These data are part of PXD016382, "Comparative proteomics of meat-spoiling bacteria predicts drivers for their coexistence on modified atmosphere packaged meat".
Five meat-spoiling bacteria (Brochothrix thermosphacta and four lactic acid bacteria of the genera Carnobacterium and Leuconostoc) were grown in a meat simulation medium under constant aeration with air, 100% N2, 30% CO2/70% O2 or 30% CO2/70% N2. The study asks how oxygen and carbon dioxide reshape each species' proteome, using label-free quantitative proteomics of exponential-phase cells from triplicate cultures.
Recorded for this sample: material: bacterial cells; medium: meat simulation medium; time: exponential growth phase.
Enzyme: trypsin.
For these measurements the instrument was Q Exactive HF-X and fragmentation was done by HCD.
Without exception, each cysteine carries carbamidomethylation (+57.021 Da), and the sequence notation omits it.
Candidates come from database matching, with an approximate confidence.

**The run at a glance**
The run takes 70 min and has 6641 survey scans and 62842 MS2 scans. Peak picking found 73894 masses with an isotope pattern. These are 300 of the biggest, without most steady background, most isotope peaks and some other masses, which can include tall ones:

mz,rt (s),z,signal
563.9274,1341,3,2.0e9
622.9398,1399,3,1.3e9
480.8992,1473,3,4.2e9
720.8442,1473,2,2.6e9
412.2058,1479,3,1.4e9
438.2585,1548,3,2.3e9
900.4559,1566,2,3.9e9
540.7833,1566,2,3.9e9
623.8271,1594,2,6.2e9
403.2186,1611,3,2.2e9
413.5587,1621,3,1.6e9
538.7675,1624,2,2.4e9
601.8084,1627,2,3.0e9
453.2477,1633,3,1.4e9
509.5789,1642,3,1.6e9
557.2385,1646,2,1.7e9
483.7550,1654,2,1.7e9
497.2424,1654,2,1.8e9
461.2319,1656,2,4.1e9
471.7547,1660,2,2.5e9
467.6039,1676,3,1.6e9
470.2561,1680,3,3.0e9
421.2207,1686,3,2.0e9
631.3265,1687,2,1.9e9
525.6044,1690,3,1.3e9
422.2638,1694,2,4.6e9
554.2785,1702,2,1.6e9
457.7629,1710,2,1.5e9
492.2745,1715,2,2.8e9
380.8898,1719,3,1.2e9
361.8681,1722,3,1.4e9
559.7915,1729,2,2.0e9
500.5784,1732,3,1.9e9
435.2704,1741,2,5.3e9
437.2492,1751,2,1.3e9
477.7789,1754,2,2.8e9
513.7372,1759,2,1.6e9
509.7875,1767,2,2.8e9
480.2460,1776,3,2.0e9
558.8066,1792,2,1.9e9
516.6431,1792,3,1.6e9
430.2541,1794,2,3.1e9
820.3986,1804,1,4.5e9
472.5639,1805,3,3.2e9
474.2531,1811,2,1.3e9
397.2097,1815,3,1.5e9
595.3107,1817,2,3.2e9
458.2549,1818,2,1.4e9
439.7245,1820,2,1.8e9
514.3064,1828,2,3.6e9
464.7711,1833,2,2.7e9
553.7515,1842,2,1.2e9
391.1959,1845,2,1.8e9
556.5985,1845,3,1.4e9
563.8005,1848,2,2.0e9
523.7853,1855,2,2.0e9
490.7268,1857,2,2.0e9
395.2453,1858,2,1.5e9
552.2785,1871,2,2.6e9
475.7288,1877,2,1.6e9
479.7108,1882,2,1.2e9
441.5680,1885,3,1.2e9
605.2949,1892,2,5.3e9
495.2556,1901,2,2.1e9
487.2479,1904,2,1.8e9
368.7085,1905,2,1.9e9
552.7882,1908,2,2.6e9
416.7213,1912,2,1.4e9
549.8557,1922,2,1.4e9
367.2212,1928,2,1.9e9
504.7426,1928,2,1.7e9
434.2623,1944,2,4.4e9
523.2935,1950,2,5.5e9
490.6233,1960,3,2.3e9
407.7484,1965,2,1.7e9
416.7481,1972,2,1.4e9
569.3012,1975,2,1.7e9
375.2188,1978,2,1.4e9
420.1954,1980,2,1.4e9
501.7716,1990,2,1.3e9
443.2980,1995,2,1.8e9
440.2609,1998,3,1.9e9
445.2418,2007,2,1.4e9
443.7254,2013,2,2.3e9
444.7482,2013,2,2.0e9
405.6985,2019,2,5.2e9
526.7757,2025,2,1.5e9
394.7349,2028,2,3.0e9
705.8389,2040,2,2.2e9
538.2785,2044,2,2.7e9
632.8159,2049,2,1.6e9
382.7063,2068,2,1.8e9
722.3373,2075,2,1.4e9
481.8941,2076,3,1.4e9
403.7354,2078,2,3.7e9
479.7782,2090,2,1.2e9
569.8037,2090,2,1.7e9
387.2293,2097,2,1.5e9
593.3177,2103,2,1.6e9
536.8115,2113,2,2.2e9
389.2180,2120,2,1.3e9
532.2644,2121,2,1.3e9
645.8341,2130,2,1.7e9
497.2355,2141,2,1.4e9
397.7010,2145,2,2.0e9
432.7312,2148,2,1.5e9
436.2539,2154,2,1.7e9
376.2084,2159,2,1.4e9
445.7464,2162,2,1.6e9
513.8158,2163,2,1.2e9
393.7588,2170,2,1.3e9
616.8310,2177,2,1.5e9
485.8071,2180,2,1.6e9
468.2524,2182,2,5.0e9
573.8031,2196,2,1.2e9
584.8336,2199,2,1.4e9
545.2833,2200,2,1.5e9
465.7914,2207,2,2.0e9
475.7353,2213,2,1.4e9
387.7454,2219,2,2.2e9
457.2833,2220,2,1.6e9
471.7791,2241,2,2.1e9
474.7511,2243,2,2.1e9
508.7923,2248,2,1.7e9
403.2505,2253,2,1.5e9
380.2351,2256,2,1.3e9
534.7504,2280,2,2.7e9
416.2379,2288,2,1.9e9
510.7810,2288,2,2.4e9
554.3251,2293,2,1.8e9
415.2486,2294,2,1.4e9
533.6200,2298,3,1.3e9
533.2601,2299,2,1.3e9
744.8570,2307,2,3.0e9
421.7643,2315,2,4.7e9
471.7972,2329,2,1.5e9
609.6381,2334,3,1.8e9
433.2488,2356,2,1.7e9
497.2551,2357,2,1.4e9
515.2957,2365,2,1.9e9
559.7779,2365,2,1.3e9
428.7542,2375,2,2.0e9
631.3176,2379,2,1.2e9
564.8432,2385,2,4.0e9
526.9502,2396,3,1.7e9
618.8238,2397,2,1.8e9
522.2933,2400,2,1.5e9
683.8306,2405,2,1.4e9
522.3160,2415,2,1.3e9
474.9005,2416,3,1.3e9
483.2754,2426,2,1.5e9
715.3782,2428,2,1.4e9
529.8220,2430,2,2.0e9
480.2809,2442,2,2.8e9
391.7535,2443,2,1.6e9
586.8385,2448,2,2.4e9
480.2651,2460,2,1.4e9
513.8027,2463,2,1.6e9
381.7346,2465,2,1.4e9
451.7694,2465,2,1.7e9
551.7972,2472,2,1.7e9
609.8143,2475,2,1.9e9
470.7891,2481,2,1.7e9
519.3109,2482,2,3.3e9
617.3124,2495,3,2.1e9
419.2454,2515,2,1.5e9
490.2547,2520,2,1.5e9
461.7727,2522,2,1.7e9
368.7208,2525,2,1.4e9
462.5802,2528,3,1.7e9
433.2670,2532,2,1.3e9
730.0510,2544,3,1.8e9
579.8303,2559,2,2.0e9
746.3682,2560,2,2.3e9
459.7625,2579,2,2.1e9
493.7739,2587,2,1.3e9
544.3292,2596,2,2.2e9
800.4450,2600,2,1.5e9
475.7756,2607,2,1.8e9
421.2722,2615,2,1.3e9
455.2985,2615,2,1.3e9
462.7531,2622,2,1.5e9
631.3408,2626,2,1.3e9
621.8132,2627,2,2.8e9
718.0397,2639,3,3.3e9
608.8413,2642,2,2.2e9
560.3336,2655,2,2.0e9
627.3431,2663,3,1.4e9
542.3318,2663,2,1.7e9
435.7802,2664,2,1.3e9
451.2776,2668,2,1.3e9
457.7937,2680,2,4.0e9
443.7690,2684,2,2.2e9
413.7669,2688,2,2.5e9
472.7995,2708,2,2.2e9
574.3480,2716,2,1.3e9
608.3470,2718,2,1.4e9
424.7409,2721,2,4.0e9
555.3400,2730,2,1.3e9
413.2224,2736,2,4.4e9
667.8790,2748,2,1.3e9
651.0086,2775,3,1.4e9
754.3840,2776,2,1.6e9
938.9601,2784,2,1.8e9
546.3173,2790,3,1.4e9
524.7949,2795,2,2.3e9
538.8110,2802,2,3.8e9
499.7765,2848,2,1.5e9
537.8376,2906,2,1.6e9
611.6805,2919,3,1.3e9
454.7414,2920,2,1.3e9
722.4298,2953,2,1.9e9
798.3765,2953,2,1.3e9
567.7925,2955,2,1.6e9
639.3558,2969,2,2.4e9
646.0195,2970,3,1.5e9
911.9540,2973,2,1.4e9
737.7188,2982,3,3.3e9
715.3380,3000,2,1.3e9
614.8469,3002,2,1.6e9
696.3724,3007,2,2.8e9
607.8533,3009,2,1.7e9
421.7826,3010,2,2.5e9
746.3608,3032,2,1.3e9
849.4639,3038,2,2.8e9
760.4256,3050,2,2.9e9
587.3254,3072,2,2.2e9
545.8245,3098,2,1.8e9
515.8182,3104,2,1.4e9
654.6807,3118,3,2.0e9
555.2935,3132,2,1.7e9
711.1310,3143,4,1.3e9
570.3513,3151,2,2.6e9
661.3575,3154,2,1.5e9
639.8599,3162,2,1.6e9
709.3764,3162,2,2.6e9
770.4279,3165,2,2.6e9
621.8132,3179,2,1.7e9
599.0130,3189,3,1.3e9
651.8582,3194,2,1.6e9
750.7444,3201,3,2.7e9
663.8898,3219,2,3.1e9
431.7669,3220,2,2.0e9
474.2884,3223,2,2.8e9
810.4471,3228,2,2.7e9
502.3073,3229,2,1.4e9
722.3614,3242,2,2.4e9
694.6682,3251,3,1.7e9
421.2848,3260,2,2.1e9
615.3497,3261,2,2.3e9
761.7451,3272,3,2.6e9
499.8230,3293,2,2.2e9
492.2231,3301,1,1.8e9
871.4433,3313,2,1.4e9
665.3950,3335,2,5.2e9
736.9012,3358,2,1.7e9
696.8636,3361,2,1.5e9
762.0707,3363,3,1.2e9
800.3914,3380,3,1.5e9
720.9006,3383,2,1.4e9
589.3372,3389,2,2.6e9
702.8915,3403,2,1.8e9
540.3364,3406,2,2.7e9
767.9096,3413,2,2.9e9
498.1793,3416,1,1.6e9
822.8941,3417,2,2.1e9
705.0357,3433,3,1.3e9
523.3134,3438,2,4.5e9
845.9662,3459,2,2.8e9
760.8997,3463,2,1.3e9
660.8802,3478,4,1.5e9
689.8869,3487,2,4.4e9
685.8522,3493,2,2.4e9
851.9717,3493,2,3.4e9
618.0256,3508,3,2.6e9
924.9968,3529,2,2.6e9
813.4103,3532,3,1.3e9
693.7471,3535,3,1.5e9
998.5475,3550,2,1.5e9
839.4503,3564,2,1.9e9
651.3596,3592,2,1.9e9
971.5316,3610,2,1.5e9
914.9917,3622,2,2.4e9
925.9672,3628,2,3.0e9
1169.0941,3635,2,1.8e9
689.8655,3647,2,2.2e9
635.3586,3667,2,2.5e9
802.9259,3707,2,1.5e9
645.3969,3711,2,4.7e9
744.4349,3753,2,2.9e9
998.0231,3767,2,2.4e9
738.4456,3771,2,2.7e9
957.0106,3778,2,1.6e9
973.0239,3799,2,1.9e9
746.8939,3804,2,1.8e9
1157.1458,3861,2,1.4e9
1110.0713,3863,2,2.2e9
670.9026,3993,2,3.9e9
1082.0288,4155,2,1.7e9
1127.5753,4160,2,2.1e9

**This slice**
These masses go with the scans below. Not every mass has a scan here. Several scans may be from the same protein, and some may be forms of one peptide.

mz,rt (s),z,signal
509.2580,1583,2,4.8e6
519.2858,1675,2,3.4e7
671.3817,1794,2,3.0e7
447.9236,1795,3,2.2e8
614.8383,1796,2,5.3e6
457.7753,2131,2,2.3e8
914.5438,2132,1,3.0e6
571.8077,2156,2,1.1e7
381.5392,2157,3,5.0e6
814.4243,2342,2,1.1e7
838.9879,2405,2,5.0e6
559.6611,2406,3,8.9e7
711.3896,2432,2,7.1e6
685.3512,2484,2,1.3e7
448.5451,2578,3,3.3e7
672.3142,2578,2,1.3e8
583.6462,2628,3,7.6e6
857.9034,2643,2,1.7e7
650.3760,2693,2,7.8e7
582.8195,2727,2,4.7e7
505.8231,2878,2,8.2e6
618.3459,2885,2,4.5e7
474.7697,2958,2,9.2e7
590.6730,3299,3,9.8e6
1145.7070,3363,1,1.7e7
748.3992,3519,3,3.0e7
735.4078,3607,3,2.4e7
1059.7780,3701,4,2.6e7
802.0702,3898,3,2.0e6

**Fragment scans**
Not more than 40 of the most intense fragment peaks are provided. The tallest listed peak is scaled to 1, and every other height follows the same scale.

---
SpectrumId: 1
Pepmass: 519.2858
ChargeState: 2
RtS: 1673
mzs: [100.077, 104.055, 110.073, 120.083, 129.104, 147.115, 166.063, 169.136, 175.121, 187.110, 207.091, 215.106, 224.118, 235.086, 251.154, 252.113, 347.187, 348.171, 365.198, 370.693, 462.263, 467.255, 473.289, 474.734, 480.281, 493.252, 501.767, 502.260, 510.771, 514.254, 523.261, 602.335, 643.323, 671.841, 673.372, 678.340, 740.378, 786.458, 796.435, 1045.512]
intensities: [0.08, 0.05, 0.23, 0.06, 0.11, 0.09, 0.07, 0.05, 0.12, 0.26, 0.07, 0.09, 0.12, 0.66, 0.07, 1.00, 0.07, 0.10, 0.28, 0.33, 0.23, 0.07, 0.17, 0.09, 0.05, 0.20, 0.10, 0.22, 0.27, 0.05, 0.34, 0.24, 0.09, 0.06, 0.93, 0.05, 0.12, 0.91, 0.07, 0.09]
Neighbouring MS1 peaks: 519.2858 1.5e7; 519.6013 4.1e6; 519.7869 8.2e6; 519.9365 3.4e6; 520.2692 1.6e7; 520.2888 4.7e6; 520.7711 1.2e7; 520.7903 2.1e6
Peak assignments:
- Imm-H, 110.073
- y1, 175.121
- a2, 224.118
- b2-NH3, 235.086
- HL internal, 251.154
- b2, 252.113
- b3-H2O, 347.187
- b3-NH3, 348.171
- b3, 365.198
- y8++, 462.263
- y4, 473.289
- precursor-NH3++, 510.771
- y5, 602.335
- y6, 673.372
- y7, 786.458
Candidate: NHLAEANLR 0.99

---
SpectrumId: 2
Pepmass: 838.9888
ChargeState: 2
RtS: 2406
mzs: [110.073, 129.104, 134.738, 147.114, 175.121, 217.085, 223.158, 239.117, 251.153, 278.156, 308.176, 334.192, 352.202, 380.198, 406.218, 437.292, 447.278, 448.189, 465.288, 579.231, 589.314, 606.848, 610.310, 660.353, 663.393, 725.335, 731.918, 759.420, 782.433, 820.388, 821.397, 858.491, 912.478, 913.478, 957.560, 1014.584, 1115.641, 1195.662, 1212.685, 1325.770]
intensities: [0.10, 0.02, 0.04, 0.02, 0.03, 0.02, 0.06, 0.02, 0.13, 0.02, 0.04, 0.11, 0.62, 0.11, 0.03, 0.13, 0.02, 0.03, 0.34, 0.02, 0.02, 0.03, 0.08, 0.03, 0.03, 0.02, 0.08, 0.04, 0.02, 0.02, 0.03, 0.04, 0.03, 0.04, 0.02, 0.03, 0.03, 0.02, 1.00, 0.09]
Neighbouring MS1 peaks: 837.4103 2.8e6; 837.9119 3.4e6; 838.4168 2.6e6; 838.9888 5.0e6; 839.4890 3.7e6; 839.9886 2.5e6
Peak assignments:
- Imm-H, 110.073
- y1, 175.121
- HL-CO internal, 223.158
- TH internal, 239.117
- HL internal, 251.153
- b3-H2O, 334.192
- b3, 352.202
- a4, 437.292
- b4-H2O, 447.278
- b4, 465.288
- y5, 589.314
- y12++, 606.848
- y6, 660.353
- b6, 663.393
- y14++, 731.918
- y7, 759.420
- y8, 858.491
- y9, 957.560
- y10, 1014.584
- y11, 1115.641
- y12-NH3, 1195.662
- y12, 1212.685
- y13, 1325.770
Candidate: ITHLPTGVVVASQAQR 0.99

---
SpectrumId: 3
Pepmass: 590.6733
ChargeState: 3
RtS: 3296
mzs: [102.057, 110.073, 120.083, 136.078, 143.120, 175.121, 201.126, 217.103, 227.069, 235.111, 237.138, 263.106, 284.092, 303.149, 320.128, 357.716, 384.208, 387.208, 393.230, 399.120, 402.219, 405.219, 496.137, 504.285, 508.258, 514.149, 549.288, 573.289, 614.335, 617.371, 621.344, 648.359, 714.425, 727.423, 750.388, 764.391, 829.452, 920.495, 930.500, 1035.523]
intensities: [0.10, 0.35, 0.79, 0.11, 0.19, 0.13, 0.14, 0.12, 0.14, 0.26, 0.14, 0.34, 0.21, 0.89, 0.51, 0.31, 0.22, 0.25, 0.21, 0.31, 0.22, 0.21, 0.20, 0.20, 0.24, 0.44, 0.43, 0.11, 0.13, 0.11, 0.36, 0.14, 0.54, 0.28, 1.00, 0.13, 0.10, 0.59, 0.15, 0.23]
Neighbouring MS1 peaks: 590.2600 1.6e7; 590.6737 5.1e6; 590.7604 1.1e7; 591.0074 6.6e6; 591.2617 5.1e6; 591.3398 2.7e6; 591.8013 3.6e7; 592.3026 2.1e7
Peak assignments:
- Imm-E, 102.057
- Imm-H, 110.073
- Imm-Y, 136.078
- y1, 175.121
- y6++, 357.716
- y4, 504.285
- b5, 614.335
- y5, 617.371
- y6, 714.425
- b6, 727.423
- y7, 829.452
- y8, 930.500
Candidate: LHTVYLITDPIESIR 0.99

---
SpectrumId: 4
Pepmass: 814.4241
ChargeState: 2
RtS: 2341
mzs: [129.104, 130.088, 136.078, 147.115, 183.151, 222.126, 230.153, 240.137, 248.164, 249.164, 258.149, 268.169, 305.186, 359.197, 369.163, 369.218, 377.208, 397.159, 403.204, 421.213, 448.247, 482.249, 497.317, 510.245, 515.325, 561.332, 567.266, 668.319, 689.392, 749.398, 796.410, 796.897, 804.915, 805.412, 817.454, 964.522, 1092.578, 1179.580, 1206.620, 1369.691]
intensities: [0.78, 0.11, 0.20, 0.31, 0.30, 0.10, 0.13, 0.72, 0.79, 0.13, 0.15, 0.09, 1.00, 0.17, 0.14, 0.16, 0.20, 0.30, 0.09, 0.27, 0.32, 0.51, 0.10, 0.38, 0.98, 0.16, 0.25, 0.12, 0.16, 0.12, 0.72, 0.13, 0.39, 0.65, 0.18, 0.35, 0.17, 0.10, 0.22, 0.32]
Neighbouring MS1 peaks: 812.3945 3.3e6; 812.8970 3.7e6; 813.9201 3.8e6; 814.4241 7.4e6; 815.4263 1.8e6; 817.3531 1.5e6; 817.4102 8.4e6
Peak assignments:
- y1-H2O, 129.104
- y1-NH3, 130.088
- Imm-Y, 136.078
- y1, 147.115
- a2, 230.153
- b2-H2O, 240.137
- y2, 248.164
- b2, 258.149
- y3-H2O, 359.197
- y3, 377.208
- b3-H2O, 403.204
- b3, 421.213
- y4, 448.247
- y5, 561.332
- y6, 689.392
- y12++, 749.398
- precursor-H2O++, 804.915
- precursor-NH3++, 805.412
- y7, 817.454
- y8, 964.522
- y9, 1092.578
- y10, 1206.620
- y11, 1369.691
Candidate: EKYNQFQQLAETK at M+1 0.99

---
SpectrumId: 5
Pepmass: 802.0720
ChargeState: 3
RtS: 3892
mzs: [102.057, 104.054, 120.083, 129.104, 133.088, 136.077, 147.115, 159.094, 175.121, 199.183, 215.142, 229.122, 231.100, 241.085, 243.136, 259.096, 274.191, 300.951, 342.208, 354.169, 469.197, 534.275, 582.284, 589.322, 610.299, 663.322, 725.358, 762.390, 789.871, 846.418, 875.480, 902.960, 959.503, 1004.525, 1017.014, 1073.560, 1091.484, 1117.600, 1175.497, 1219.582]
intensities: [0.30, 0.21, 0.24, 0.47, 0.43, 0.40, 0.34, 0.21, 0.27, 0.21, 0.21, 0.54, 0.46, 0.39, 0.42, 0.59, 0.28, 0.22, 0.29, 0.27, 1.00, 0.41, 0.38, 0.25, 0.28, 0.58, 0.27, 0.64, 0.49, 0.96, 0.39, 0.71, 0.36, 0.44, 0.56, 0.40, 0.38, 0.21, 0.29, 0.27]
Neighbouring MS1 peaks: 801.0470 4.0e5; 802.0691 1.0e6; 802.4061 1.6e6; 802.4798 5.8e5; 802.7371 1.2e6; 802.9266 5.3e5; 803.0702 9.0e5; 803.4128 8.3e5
Peak assignments:
- a1, 102.057
- Imm-M, 104.054
- y1-H2O, 129.104
- y1, 147.115
- EL-CO internal, 215.142
- LD internal, 229.122
- a2, 231.100
- b2-H2O, 241.085
- EL internal, 243.136
- b2, 259.096
- LDL internal, 342.208
- b3-H2O, 354.169
- b4-H2O, 469.197
- b5-H2O, 582.284
- y5, 589.322
- y10++, 610.299
- y12++, 725.358
- y13++, 789.871
- y14++, 846.418
- y15++, 902.960
- y16++, 959.503
- y17++, 1017.014
- y18++, 1073.560
- y9, 1091.484
- y10, 1219.582
Candidate: EELDLLLEMVKEEEDAELEK 0.99

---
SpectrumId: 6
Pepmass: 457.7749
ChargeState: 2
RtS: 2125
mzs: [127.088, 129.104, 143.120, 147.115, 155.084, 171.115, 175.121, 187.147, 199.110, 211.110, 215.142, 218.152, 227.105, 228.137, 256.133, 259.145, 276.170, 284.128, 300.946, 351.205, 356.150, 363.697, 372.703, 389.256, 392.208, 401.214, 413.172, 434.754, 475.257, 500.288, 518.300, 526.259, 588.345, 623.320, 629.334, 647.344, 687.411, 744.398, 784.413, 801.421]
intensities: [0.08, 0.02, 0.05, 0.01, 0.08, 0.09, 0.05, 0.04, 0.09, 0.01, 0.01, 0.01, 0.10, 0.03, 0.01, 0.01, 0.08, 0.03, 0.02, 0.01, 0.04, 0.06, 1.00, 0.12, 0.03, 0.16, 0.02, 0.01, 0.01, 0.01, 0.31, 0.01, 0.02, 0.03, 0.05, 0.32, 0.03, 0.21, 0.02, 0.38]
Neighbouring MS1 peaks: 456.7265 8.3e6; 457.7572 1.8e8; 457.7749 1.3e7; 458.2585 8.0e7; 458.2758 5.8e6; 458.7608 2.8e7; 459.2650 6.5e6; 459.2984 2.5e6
Peak assignments:
- y1-H2O, 129.104
- y1, 147.115
- b2-NH3, 211.110
- y2, 218.152
- b2, 228.137
- y4, 475.257
- y5, 588.345
- y6, 687.411
Candidate: INVIQEAK 0.85
Probably mixed in: LGPEEITR/2 at m/z 457.76, with b2 171.115, y1 175.121, y2 276.170, y3 389.256, y4 518.300, b5 526.259, y5 647.344, y6 744.398, y7 801.421

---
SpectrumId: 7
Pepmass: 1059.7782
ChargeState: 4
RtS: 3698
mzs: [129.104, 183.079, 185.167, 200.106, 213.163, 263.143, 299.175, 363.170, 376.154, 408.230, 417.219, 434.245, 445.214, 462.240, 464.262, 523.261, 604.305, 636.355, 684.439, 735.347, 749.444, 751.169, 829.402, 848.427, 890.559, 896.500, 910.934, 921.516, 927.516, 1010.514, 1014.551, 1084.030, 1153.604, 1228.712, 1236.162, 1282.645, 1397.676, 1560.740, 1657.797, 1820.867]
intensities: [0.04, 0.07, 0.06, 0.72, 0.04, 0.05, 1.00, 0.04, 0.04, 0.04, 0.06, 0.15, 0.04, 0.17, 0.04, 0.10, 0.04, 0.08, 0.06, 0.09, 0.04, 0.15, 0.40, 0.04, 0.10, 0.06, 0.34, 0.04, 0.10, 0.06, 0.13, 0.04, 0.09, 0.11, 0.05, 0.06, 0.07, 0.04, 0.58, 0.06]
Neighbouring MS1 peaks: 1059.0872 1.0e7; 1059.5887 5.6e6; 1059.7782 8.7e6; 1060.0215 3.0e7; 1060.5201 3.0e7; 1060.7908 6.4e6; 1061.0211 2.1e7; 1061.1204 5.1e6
Peak assignments:
- a2, 185.167
- b2, 213.163
- y7++, 464.262
- b5, 604.305
- b6, 735.347
- b7, 848.427
- y16++, 921.516
- y7, 927.516
- y28+++, 1010.514
- y8, 1014.551
- y22++, 1236.162
Candidate: VIEDFMIQGGDPDGTGMGGESIWGKPFGVEISPELYHIR at M+2 0.60

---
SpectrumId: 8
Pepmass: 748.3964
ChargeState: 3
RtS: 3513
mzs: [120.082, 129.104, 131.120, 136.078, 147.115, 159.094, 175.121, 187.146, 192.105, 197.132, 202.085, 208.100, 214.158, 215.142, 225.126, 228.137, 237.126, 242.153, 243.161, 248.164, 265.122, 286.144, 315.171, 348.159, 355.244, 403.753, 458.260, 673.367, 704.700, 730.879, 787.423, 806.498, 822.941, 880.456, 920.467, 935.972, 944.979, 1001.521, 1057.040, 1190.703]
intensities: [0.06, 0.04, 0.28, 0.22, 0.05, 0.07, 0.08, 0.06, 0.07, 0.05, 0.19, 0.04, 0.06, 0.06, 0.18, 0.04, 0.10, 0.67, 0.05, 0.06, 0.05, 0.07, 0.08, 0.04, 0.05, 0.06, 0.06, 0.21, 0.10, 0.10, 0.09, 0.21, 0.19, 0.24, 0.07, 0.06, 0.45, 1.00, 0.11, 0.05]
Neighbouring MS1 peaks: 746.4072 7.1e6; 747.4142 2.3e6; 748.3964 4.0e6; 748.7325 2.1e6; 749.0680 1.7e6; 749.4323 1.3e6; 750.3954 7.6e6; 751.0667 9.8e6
Peak assignments:
- y1, 175.121
- TL-CO internal, 187.146
- TL-H2O internal, 197.132
- a2, 214.158
- TL internal, 215.142
- b2-NH3, 225.126
- b2, 242.153
- y7++, 458.260
- y11++, 673.367
- y12++, 730.879
- y13++, 787.423
- y14++, 822.941
- y15++, 880.456
- y16-H2O++, 935.972
- y16++, 944.979
- y17++, 1001.521
- y18-NH3++, 1057.040
Candidate: LQIEDALDTLTDREENVLR 0.99

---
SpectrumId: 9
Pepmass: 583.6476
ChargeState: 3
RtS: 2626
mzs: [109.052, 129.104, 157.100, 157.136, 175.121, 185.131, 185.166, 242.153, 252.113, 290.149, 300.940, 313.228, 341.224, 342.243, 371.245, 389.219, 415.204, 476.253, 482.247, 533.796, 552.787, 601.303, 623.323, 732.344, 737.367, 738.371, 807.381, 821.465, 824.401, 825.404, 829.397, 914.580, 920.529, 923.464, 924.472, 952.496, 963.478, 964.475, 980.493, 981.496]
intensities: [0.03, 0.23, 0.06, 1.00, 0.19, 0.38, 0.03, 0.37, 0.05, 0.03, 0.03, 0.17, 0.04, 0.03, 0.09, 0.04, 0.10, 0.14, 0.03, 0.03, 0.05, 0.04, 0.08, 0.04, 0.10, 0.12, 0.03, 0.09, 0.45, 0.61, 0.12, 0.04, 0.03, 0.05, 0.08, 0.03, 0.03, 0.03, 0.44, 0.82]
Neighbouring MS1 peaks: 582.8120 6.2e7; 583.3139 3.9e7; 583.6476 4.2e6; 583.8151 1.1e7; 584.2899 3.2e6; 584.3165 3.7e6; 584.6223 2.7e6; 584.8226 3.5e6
Peak assignments:
- y1, 175.121
- y3, 371.245
- y7++, 415.204
- y5, 601.303
- b13-H2O++, 623.323
- y6, 732.344
- b15++, 738.371
- b9, 821.465
- y7, 829.397
- b10, 920.529
Candidate: KADLAPPAGVPMDDPVR 0.90

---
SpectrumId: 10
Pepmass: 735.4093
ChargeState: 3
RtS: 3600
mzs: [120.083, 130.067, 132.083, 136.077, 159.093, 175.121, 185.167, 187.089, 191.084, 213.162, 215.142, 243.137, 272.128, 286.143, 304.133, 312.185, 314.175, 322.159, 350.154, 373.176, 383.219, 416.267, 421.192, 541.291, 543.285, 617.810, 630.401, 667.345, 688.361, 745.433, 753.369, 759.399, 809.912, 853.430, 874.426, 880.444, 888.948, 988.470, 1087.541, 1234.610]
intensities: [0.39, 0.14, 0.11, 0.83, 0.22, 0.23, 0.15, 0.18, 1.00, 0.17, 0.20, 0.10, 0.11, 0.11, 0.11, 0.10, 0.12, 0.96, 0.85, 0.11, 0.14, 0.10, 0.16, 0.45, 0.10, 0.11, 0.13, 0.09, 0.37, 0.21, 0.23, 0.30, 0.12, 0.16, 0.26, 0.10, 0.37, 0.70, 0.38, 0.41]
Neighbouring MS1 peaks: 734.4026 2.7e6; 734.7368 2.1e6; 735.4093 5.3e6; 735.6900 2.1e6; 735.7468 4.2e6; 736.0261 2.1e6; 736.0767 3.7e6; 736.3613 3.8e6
Peak assignments:
- y1, 175.121
- a2, 215.142
- b2, 243.137
- b3, 314.175
- y3, 416.267
- y5, 630.401
- y6, 745.433
Candidate: ELALPNHLTVEEIDTLIQR 0.90

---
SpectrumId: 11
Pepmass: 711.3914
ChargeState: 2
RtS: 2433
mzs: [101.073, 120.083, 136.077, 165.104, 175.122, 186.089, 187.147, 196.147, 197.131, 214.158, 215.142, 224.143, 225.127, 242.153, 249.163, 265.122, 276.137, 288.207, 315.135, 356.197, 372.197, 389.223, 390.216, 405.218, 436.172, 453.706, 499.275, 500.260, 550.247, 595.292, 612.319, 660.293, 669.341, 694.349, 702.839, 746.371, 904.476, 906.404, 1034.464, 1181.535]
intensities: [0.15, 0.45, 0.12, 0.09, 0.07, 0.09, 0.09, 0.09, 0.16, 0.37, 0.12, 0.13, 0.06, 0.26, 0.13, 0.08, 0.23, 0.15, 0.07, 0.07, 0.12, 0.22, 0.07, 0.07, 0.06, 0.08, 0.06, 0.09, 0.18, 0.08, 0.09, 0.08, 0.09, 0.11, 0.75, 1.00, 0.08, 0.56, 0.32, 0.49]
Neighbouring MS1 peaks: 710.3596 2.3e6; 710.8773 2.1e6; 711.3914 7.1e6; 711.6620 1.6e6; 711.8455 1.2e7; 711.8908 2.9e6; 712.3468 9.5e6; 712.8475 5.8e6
Peak assignments:
- Imm-Y, 136.077
- a2, 249.163
- b3, 405.218
- y7, 904.476
Candidate: LYQLELEEKEK 0.60

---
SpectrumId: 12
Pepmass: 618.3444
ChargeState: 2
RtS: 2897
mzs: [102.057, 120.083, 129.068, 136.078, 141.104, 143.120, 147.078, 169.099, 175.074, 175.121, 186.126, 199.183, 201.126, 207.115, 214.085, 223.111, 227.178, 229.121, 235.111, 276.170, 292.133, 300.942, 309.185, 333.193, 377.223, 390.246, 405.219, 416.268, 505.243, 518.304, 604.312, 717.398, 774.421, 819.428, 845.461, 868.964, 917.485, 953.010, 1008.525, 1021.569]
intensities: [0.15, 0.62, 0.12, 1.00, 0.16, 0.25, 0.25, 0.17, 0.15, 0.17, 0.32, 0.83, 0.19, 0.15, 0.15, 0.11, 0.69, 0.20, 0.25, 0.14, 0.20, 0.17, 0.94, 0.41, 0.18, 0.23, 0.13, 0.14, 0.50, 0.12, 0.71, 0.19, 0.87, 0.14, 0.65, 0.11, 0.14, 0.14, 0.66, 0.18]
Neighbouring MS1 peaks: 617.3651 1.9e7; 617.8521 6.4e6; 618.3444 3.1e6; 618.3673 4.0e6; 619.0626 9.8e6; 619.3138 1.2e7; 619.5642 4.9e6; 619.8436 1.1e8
Peak assignments:
- Imm-F, 120.083
- y7, 774.421
- y8, 845.461
Candidate: KDFAIQSALDK 0.30

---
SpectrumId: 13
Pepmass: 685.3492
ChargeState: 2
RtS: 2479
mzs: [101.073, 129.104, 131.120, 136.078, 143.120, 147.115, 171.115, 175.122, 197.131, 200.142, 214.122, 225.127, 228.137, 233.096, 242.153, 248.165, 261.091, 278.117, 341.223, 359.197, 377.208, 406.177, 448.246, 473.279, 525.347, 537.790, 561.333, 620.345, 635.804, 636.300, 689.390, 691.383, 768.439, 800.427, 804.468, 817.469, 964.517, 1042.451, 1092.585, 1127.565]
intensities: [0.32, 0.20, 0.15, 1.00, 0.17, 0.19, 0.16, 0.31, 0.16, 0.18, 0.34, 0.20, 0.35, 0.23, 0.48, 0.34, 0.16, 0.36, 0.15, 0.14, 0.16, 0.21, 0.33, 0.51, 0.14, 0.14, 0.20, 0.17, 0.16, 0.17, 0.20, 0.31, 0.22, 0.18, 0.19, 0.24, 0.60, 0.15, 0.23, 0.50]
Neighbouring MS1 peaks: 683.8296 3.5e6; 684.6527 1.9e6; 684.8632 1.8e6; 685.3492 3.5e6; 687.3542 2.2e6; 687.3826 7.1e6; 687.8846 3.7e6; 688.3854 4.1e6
Peak assignments:
- Imm-Q, 101.073
- y1-H2O, 129.104
- Imm-Y, 136.078
- y1, 147.115
- y2, 248.165
- b2-NH3, 261.091
- b2, 278.117
- y3-H2O, 359.197
- y3, 377.208
- b3, 406.177
- y4, 448.246
- y9-H2O++, 537.790
- y5, 561.333
- y6, 689.390
- y7-NH3, 800.427
- y8, 964.517
- y9, 1092.585
Candidate: YNQFQQLAETK 0.99
Probably mixed in: IQYCLASSATVR/2 at m/z 684.86, with y1 175.122, b2 242.153, y6 620.345, y7 691.383, y8 804.468, y10 1127.565

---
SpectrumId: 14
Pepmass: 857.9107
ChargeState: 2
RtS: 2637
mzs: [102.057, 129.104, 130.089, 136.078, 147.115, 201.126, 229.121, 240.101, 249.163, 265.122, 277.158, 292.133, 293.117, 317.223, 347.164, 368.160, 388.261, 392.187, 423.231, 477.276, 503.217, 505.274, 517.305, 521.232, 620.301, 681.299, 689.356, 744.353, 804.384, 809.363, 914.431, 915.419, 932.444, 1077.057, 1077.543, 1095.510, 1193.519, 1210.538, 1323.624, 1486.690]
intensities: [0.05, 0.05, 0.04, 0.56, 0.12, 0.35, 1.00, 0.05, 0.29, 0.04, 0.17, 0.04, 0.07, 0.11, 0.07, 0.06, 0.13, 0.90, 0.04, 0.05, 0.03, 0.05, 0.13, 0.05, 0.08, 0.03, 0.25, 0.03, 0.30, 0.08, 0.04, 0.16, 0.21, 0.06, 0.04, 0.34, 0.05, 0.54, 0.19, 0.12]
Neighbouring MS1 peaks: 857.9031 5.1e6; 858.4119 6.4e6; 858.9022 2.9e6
Peak assignments:
- Imm-E, 102.057
- y1-H2O, 129.104
- y1-NH3, 130.089
- Imm-Y, 136.078
- y1, 147.115
- a2, 201.126
- b2, 229.121
- YL-CO internal, 249.163
- EY-CO internal, 265.122
- YL internal, 277.158
- YQ internal, 292.133
- EY internal, 293.117
- y3, 317.223
- y4, 388.261
- b3, 392.187
- a4, 477.276
- b4, 505.274
- y5, 517.305
- EYLD internal, 521.232
- b5, 620.301
- y7, 689.356
- y8, 804.384
- y9-H2O, 914.431
- y9-NH3, 915.419
- y9, 932.444
- y10, 1095.510
- y11-NH3, 1193.519
- y11, 1210.538
- y12, 1323.624
- y13, 1486.690
Candidate: VEYLDYQDGDEAGIK 0.90

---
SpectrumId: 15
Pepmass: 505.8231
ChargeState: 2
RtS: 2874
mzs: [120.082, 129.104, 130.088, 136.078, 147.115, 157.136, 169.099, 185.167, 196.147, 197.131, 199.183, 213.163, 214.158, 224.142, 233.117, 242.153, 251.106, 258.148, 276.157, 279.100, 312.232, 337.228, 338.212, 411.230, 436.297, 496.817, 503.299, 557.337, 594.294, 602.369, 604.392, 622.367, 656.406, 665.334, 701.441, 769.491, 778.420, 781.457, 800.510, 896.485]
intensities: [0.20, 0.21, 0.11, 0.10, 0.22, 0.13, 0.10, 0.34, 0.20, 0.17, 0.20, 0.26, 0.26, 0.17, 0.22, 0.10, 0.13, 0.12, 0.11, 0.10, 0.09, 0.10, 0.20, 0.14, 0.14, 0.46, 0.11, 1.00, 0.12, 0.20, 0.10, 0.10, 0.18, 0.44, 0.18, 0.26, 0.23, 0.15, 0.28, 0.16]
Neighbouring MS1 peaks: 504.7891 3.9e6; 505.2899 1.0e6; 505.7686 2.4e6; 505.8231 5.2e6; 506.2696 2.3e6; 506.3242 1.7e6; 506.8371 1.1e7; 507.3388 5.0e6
Peak assignments:
- y1-H2O, 129.104
- y1-NH3, 130.088
- y1, 147.115
- PA internal, 169.099
- LV-CO internal, 185.167
- VP internal, 197.131
- LV internal, 213.163
- a2, 214.158
- b2-H2O, 224.142
- b2, 242.153
- y2-H2O, 258.148
- y2, 276.157
- b3-H2O, 337.228
- b3-NH3, 338.212
- PAIE internal, 411.230
- b4-H2O, 436.297
- precursor-H2O++, 496.817
- y5, 557.337
- b6-H2O, 604.392
- y6, 656.406
- y7, 769.491
Candidate: QLLVPAIEK 0.99

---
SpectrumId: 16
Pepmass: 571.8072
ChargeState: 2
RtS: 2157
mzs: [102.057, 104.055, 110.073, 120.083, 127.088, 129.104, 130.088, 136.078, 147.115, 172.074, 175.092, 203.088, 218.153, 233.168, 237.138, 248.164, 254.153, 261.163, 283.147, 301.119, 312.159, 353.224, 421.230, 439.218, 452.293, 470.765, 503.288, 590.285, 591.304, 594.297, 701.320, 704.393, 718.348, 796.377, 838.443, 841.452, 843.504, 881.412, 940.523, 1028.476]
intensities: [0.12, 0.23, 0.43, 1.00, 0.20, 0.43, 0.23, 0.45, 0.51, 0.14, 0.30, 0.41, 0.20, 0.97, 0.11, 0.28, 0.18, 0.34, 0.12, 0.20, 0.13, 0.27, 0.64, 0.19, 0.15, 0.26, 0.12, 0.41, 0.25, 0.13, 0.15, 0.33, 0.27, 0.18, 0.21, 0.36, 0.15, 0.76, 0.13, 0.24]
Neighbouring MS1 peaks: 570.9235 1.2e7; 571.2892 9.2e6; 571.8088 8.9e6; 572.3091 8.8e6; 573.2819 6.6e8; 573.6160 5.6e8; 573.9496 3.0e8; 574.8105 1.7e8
Peak assignments:
- Imm-E, 102.057
- Imm-M, 104.055
- Imm-H, 110.073
- y1-H2O, 129.104
- y1-NH3, 130.088
- y1, 147.115
- a2, 175.092
- b2, 203.088
- y2, 248.164
- y7++, 421.230
- b4, 439.218
- y8++, 470.765
- y5, 591.304
- y6, 704.393
- b7, 796.377
- y7, 841.452
- y8, 940.523
Candidate: AMVHIDEVTK 0.99

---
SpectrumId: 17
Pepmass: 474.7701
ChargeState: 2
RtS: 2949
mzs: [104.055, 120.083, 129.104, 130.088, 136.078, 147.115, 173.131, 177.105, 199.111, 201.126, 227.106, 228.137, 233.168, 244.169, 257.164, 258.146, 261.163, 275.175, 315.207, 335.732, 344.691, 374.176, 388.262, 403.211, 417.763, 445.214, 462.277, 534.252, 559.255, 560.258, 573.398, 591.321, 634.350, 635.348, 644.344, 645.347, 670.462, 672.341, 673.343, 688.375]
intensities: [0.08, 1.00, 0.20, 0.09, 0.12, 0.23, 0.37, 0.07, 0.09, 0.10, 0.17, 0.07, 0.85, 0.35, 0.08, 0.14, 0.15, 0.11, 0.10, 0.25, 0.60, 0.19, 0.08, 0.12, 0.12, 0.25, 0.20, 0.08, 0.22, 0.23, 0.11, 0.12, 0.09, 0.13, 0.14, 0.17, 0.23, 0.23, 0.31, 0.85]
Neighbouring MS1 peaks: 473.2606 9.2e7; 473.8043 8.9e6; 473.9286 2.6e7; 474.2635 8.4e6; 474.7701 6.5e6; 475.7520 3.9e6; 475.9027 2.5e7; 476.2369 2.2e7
Peak assignments:
- Imm-F, 120.083
- y1-H2O, 129.104
- y1-NH3, 130.088
- y1, 147.115
- PE-CO internal, 199.111
- PE internal, 227.106
- a2, 233.168
- y2, 244.169
- b2, 261.163
- y3, 315.207
- y6++, 344.691
- FPE internal, 374.176
- PEFA internal, 445.214
- y4, 462.277
- y5, 591.321
- y6, 688.375
Candidate: LFPEFAPK 0.99

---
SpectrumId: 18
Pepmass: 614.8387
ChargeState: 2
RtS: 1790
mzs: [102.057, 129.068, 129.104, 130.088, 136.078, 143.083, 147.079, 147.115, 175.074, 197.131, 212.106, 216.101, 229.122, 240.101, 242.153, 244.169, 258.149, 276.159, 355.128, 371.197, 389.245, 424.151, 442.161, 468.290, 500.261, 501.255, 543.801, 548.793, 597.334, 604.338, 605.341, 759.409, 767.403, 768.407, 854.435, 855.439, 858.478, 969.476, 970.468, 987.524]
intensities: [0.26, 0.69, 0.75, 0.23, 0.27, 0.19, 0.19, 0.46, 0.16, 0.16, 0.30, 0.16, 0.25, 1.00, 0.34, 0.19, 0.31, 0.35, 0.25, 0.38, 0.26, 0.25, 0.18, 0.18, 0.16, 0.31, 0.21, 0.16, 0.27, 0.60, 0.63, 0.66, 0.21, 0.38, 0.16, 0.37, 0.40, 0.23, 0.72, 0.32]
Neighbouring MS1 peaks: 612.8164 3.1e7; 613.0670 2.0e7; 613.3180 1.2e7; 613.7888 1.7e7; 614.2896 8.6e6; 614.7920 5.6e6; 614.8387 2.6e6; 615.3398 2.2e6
Peak assignments:
- Imm-E, 102.057
- y1-H2O, 129.104
- y1-NH3, 130.088
- b2, 143.083
- y1, 147.115
- b3, 242.153
- y2, 244.169
- b4, 371.197
- y10++, 543.801
- y7, 759.409
- y8, 858.478
- y9, 987.524
Candidate: AAVEVGQSDKPK 0.99

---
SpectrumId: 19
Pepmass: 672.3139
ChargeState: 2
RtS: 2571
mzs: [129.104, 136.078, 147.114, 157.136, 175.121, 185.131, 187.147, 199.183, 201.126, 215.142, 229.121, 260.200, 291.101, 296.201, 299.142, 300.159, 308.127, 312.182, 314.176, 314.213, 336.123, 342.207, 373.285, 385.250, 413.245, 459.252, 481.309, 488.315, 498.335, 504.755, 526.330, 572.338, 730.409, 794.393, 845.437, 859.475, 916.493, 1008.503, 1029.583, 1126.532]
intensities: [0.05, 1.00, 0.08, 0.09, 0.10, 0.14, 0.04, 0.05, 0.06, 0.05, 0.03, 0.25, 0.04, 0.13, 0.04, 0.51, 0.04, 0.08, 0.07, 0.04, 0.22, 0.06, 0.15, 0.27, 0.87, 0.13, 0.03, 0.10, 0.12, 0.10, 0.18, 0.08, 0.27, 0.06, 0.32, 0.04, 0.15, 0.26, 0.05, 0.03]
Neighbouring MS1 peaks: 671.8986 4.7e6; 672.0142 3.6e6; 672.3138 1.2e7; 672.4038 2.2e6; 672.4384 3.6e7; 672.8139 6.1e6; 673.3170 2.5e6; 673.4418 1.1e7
Peak assignments:
- Imm-Y, 136.078
- y1, 175.121
- TI-CO internal, 187.147
- TI internal, 215.142
- a3, 308.127
- y2, 312.182
- b3, 336.123
- y3, 459.252
- y8++, 504.755
- y4, 572.338
- y6, 730.409
- y7, 845.437
- y8, 1008.503
Candidate: DGYYDGTIFHR 0.99
Probably mixed in: VTIIGGGVSGVNAAK/2 at m/z 671.90, with y1 147.114, b2 201.126, b3 314.213, y10 859.475, y11 916.493, y12 1029.583

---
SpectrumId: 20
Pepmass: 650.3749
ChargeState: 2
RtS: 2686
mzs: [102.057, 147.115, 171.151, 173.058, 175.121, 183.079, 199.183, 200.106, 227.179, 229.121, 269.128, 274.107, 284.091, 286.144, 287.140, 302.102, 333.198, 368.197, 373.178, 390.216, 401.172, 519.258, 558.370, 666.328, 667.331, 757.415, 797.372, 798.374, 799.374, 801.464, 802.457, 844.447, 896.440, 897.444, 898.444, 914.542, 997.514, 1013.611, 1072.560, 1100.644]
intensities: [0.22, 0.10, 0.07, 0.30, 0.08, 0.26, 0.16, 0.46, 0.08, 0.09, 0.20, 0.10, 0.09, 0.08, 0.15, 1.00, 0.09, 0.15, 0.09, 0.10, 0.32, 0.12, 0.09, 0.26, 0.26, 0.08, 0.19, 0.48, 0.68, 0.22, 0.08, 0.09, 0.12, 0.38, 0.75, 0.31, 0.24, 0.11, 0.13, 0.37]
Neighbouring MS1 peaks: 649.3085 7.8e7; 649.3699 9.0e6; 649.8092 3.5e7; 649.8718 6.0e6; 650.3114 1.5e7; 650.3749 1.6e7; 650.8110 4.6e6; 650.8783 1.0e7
Peak assignments:
- Imm-E, 102.057
- y1, 147.115
- b2-NH3, 183.079
- b2, 200.106
- b3-H2O, 269.128
- b3, 287.140
- b4-H2O, 368.197
- y5, 558.370
- y7, 801.464
- y8, 914.542
- y9, 1013.611
- y10, 1100.644
Candidate: AQSVINEANIIK 0.90
Probably mixed in: DGEVVMFENTR/2 at m/z 648.81, with b2 173.058, y1 175.121, b3 302.102, y3 390.216, b4 401.172, y4 519.258, y5 666.328, y6 797.372, y7 896.440

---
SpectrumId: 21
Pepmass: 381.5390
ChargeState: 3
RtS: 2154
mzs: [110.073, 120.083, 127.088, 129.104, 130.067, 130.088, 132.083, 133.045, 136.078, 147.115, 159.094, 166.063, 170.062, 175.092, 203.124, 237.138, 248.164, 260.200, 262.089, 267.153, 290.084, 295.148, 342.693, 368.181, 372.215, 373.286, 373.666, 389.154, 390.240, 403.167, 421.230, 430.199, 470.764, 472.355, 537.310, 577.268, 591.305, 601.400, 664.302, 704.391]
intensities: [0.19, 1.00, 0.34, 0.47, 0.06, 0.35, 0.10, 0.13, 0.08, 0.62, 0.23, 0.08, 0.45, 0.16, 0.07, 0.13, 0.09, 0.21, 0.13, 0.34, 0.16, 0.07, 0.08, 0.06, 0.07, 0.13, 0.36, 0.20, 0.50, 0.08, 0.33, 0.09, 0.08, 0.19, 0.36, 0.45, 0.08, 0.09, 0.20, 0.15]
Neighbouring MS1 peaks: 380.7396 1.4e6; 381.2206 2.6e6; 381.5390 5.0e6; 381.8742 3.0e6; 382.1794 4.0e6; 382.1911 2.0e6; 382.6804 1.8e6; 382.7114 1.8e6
The same neutral mass as scan 16, at another charge and at about the same time. The peaks in common include scan 16's y1, y2, y5, y6, y7++ and y8++.
Peak assignments:
- Imm-H, 110.073
- y1-H2O, 129.104
- y1-NH3, 130.088
- y1, 147.115
- a2, 175.092
- y2, 248.164
- MVH internal, 368.181
- y7++, 421.230
- y8++, 470.764
- y5, 591.305
- y6, 704.391
Candidate: AMVHIDEVTK 0.99

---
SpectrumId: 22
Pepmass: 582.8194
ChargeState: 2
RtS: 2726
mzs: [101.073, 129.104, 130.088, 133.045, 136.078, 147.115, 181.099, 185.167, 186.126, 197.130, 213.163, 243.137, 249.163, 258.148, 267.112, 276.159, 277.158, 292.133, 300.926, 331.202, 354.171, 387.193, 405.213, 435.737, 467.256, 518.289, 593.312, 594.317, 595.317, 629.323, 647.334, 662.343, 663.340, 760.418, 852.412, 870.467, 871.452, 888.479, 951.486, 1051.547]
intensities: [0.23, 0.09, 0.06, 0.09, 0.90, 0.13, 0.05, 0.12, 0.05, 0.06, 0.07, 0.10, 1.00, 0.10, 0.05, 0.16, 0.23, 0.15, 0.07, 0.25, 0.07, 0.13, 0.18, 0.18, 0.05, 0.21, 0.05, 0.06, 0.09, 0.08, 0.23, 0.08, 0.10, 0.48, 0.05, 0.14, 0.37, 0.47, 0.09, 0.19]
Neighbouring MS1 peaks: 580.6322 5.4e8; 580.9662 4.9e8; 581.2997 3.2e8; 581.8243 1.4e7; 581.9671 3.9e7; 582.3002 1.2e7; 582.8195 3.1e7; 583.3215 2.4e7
Peak assignments:
- Imm-Q, 101.073
- y1-H2O, 129.104
- y1-NH3, 130.088
- Imm-Y, 136.078
- y1, 147.115
- LE internal, 243.137
- a2, 249.163
- y2-H2O, 258.148
- y2, 276.159
- b2, 277.158
- YQ internal, 292.133
- y3-H2O, 387.193
- b3, 405.213
- y7-H2O++, 435.737
- y4, 518.289
- y5-H2O, 629.323
- y5, 647.334
- y7-H2O, 870.467
- b7-H2O, 871.452
- y7, 888.479
- y8, 1051.547
Candidate: LYQLELEEK 0.99

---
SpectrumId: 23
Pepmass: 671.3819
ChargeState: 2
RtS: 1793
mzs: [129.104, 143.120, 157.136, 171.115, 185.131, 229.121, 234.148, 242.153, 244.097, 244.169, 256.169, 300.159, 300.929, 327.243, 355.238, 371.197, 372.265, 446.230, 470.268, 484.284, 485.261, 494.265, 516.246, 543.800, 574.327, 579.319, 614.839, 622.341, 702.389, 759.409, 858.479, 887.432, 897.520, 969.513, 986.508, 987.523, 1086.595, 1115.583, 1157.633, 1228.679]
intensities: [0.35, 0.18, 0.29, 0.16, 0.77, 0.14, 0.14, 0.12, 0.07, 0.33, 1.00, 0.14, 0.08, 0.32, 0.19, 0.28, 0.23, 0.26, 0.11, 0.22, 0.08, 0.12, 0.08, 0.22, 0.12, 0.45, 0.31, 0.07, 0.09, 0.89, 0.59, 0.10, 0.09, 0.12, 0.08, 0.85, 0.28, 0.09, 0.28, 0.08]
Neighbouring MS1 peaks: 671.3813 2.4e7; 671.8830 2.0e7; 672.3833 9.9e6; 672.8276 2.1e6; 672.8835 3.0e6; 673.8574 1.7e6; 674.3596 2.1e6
Compared with scan 18, this peptide measures about 113.09 Da heavier. The two peak together, so the shorter may have broken off the longer in the ion source. Shared peaks include scan 18's y2, y7, y8, y9 and y10++. Moved by the same mass: scan 18's b2 to 256.169 (b3 here), b3 to 355.238 (b4 here), b4 to 484.284 (b5 here).
Peak assignments:
- y1-H2O, 129.104
- AV-CO internal, 143.120
- a2, 157.136
- AV internal, 171.115
- b2, 185.131
- VE internal, 229.121
- AAV internal, 242.153
- y2, 244.169
- b3, 256.169
- AVE internal, 300.159
- a4, 327.243
- b4, 355.238
- AAVE internal, 371.197
- y3, 372.265
- y4-NH3, 470.268
- b5, 484.284
- y9-H2O++, 485.261
- y9++, 494.265
- y10++, 543.800
- y5, 574.327
- y11++, 579.319
- y12++, 614.839
- y6, 702.389
- y7, 759.409
- y8, 858.479
- y9-H2O, 969.513
- y9, 987.523
- y10, 1086.595
- y11, 1157.633
- y12, 1228.679
Candidate: IAAVEVGQSDKPK 0.99

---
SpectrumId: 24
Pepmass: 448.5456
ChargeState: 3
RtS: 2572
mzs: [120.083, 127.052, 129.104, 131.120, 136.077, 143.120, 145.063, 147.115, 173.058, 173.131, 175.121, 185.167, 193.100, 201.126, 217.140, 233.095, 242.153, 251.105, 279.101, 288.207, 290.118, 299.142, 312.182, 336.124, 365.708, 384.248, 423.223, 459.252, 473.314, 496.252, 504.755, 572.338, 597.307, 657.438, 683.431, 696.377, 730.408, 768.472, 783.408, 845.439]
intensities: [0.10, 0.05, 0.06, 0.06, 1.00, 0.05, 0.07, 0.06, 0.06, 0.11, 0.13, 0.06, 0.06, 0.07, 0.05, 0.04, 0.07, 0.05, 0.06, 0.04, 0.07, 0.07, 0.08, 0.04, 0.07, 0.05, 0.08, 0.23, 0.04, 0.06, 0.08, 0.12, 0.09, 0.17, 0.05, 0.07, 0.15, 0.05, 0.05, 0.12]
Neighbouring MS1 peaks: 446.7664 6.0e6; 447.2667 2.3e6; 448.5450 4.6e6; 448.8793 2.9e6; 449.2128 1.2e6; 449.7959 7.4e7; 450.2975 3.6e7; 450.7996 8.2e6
Same neutral mass as scan 19, at another charge and at about the same time. Shared peaks include scan 19's b3, y1, y2, y3, y4, y6, y7 and y8++.
Peak assignments:
- Imm-F, 120.083
- Imm-Y, 136.077
- a2, 145.063
- b2, 173.058
- y1, 175.121
- YD-CO internal, 251.105
- YD internal, 279.101
- y2, 312.182
- b3, 336.124
- y6++, 365.708
- y7++, 423.223
- y3, 459.252
- y8++, 504.755
- y4, 572.338
- y6, 730.408
- y7, 845.439
Candidate: DGYYDGTIFHR 0.99

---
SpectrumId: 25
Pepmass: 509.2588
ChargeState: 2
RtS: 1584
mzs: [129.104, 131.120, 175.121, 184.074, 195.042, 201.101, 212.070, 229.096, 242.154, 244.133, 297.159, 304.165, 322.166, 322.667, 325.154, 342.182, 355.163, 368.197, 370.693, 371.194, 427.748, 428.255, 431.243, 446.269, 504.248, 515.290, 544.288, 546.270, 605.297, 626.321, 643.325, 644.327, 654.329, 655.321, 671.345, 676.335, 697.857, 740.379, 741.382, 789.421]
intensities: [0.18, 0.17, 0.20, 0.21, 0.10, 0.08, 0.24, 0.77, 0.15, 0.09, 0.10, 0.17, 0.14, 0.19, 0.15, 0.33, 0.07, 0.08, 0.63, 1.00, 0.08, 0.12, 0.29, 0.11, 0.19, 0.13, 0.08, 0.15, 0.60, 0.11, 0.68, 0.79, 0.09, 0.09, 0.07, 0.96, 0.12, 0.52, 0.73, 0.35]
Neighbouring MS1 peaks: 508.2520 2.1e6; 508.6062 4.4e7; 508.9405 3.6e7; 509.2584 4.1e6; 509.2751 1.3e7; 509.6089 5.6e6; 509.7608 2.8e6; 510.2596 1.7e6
Peak assignments:
- y1, 175.121
- a2, 201.101
- b2-NH3, 212.070
- b2, 229.096
- ATA internal, 244.133
- y2, 304.165
- b3-NH3, 325.154
- b3, 342.182
- y4, 504.248
- y5, 605.297
- y6, 676.335
- y7, 789.421
Candidate: NNLATAEER 0.99

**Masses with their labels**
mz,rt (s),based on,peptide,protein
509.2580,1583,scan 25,NNLATAEER,prfB
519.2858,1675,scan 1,NHLAEANLR,rpoD
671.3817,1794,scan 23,IAAVEVGQSDKPK,Peptidyl-prolyl cis-trans isomerase (A0AAW9JU83)
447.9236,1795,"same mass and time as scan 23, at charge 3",IAAVEVGQSDKPK,Peptidyl-prolyl cis-trans isomerase (A0AAW9JU83)
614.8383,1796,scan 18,AAVEVGQSDKPK,Peptidyl-prolyl cis-trans isomerase (A0AAW9JU83)
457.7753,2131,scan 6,INVIQEAK,Peptidyl-prolyl cis-trans isomerase (A0AAW9JU83)
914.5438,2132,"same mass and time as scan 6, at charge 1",INVIQEAK,Peptidyl-prolyl cis-trans isomerase (A0AAW9JU83)
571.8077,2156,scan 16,AMVHIDEVTK,rpoD
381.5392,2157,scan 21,AMVHIDEVTK,rpoD
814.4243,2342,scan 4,EKYNQFQQLAETK at M+1,prfB
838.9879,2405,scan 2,ITHLPTGVVVASQAQR,prfB
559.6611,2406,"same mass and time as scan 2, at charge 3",ITHLPTGVVVASQAQR,prfB
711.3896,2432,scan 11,LYQLELEEKEK (uncertain),"prfB, if the peptide is right"
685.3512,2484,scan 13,YNQFQQLAETK,prfB
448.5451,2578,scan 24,DGYYDGTIFHR,Peptidyl-prolyl cis-trans isomerase (A0AAW9JU83)
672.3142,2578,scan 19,DGYYDGTIFHR,Peptidyl-prolyl cis-trans isomerase (A0AAW9JU83)
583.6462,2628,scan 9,KADLAPPAGVPMDDPVR,rpoD
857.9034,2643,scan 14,VEYLDYQDGDEAGIK,prfB
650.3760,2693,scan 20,AQSVINEANIIK,prfB
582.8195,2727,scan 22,LYQLELEEK,prfB
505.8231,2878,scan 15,QLLVPAIEK,rpoD
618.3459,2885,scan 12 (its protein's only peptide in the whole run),KDFAIQSALDK (only a guess),"Capsid protein (A0A7Z8D135), if the peptide is right (rests on one peptide)"
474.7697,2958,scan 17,LFPEFAPK,Peptidyl-prolyl cis-trans isomerase (A0AAW9JU83)
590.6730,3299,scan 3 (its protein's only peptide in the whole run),LHTVYLITDPIESIR,DUF1361 domain-containing protein (A0AAW9K5J1) (rests on one peptide)
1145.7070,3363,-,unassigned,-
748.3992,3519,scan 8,LQIEDALDTLTDREENVLR,rpoD
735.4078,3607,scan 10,ELALPNHLTVEEIDTLIQR,rpoD
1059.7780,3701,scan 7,VIEDFMIQGGDPDGTGMGGESIWGKPFGVEISPELYHIR at M+2 (uncertain),"Peptidyl-prolyl cis-trans isomerase (A0AAW9JU83), if the peptide is right"
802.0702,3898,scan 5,EELDLLLEMVKEEEDAELEK,prfB

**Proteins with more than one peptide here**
- Scans 1, 8, 9, 10, 15, 16 and 21: 6 peptides of RNA polymerase sigma factor SigA (rpoD, A0AAW9K4B5). These scans cover residues 27-55, 74-82, 87-103, 136-144 and 301-319 of its 370 residues.
- Scans 2, 4, 5, 13, 14, 20, 22 and 25: 8 peptides of Peptide chain release factor 2 (prfB, A0AAW9K2R8). These scans cover residues 8-16, 52-96, 162-176, 262-277 and 294-302 of its 369 residues. Scan 11 may belong here too.
- Scans 6, 17, 18, 19, 23 and 24: 5 peptides of Peptidyl-prolyl cis-trans isomerase (RAK27_05850, A0AAW9JU83). These scans cover residues 90-97, 108-118, 229-241 and 249-256 of its 256 residues. Scan 7 may belong here too.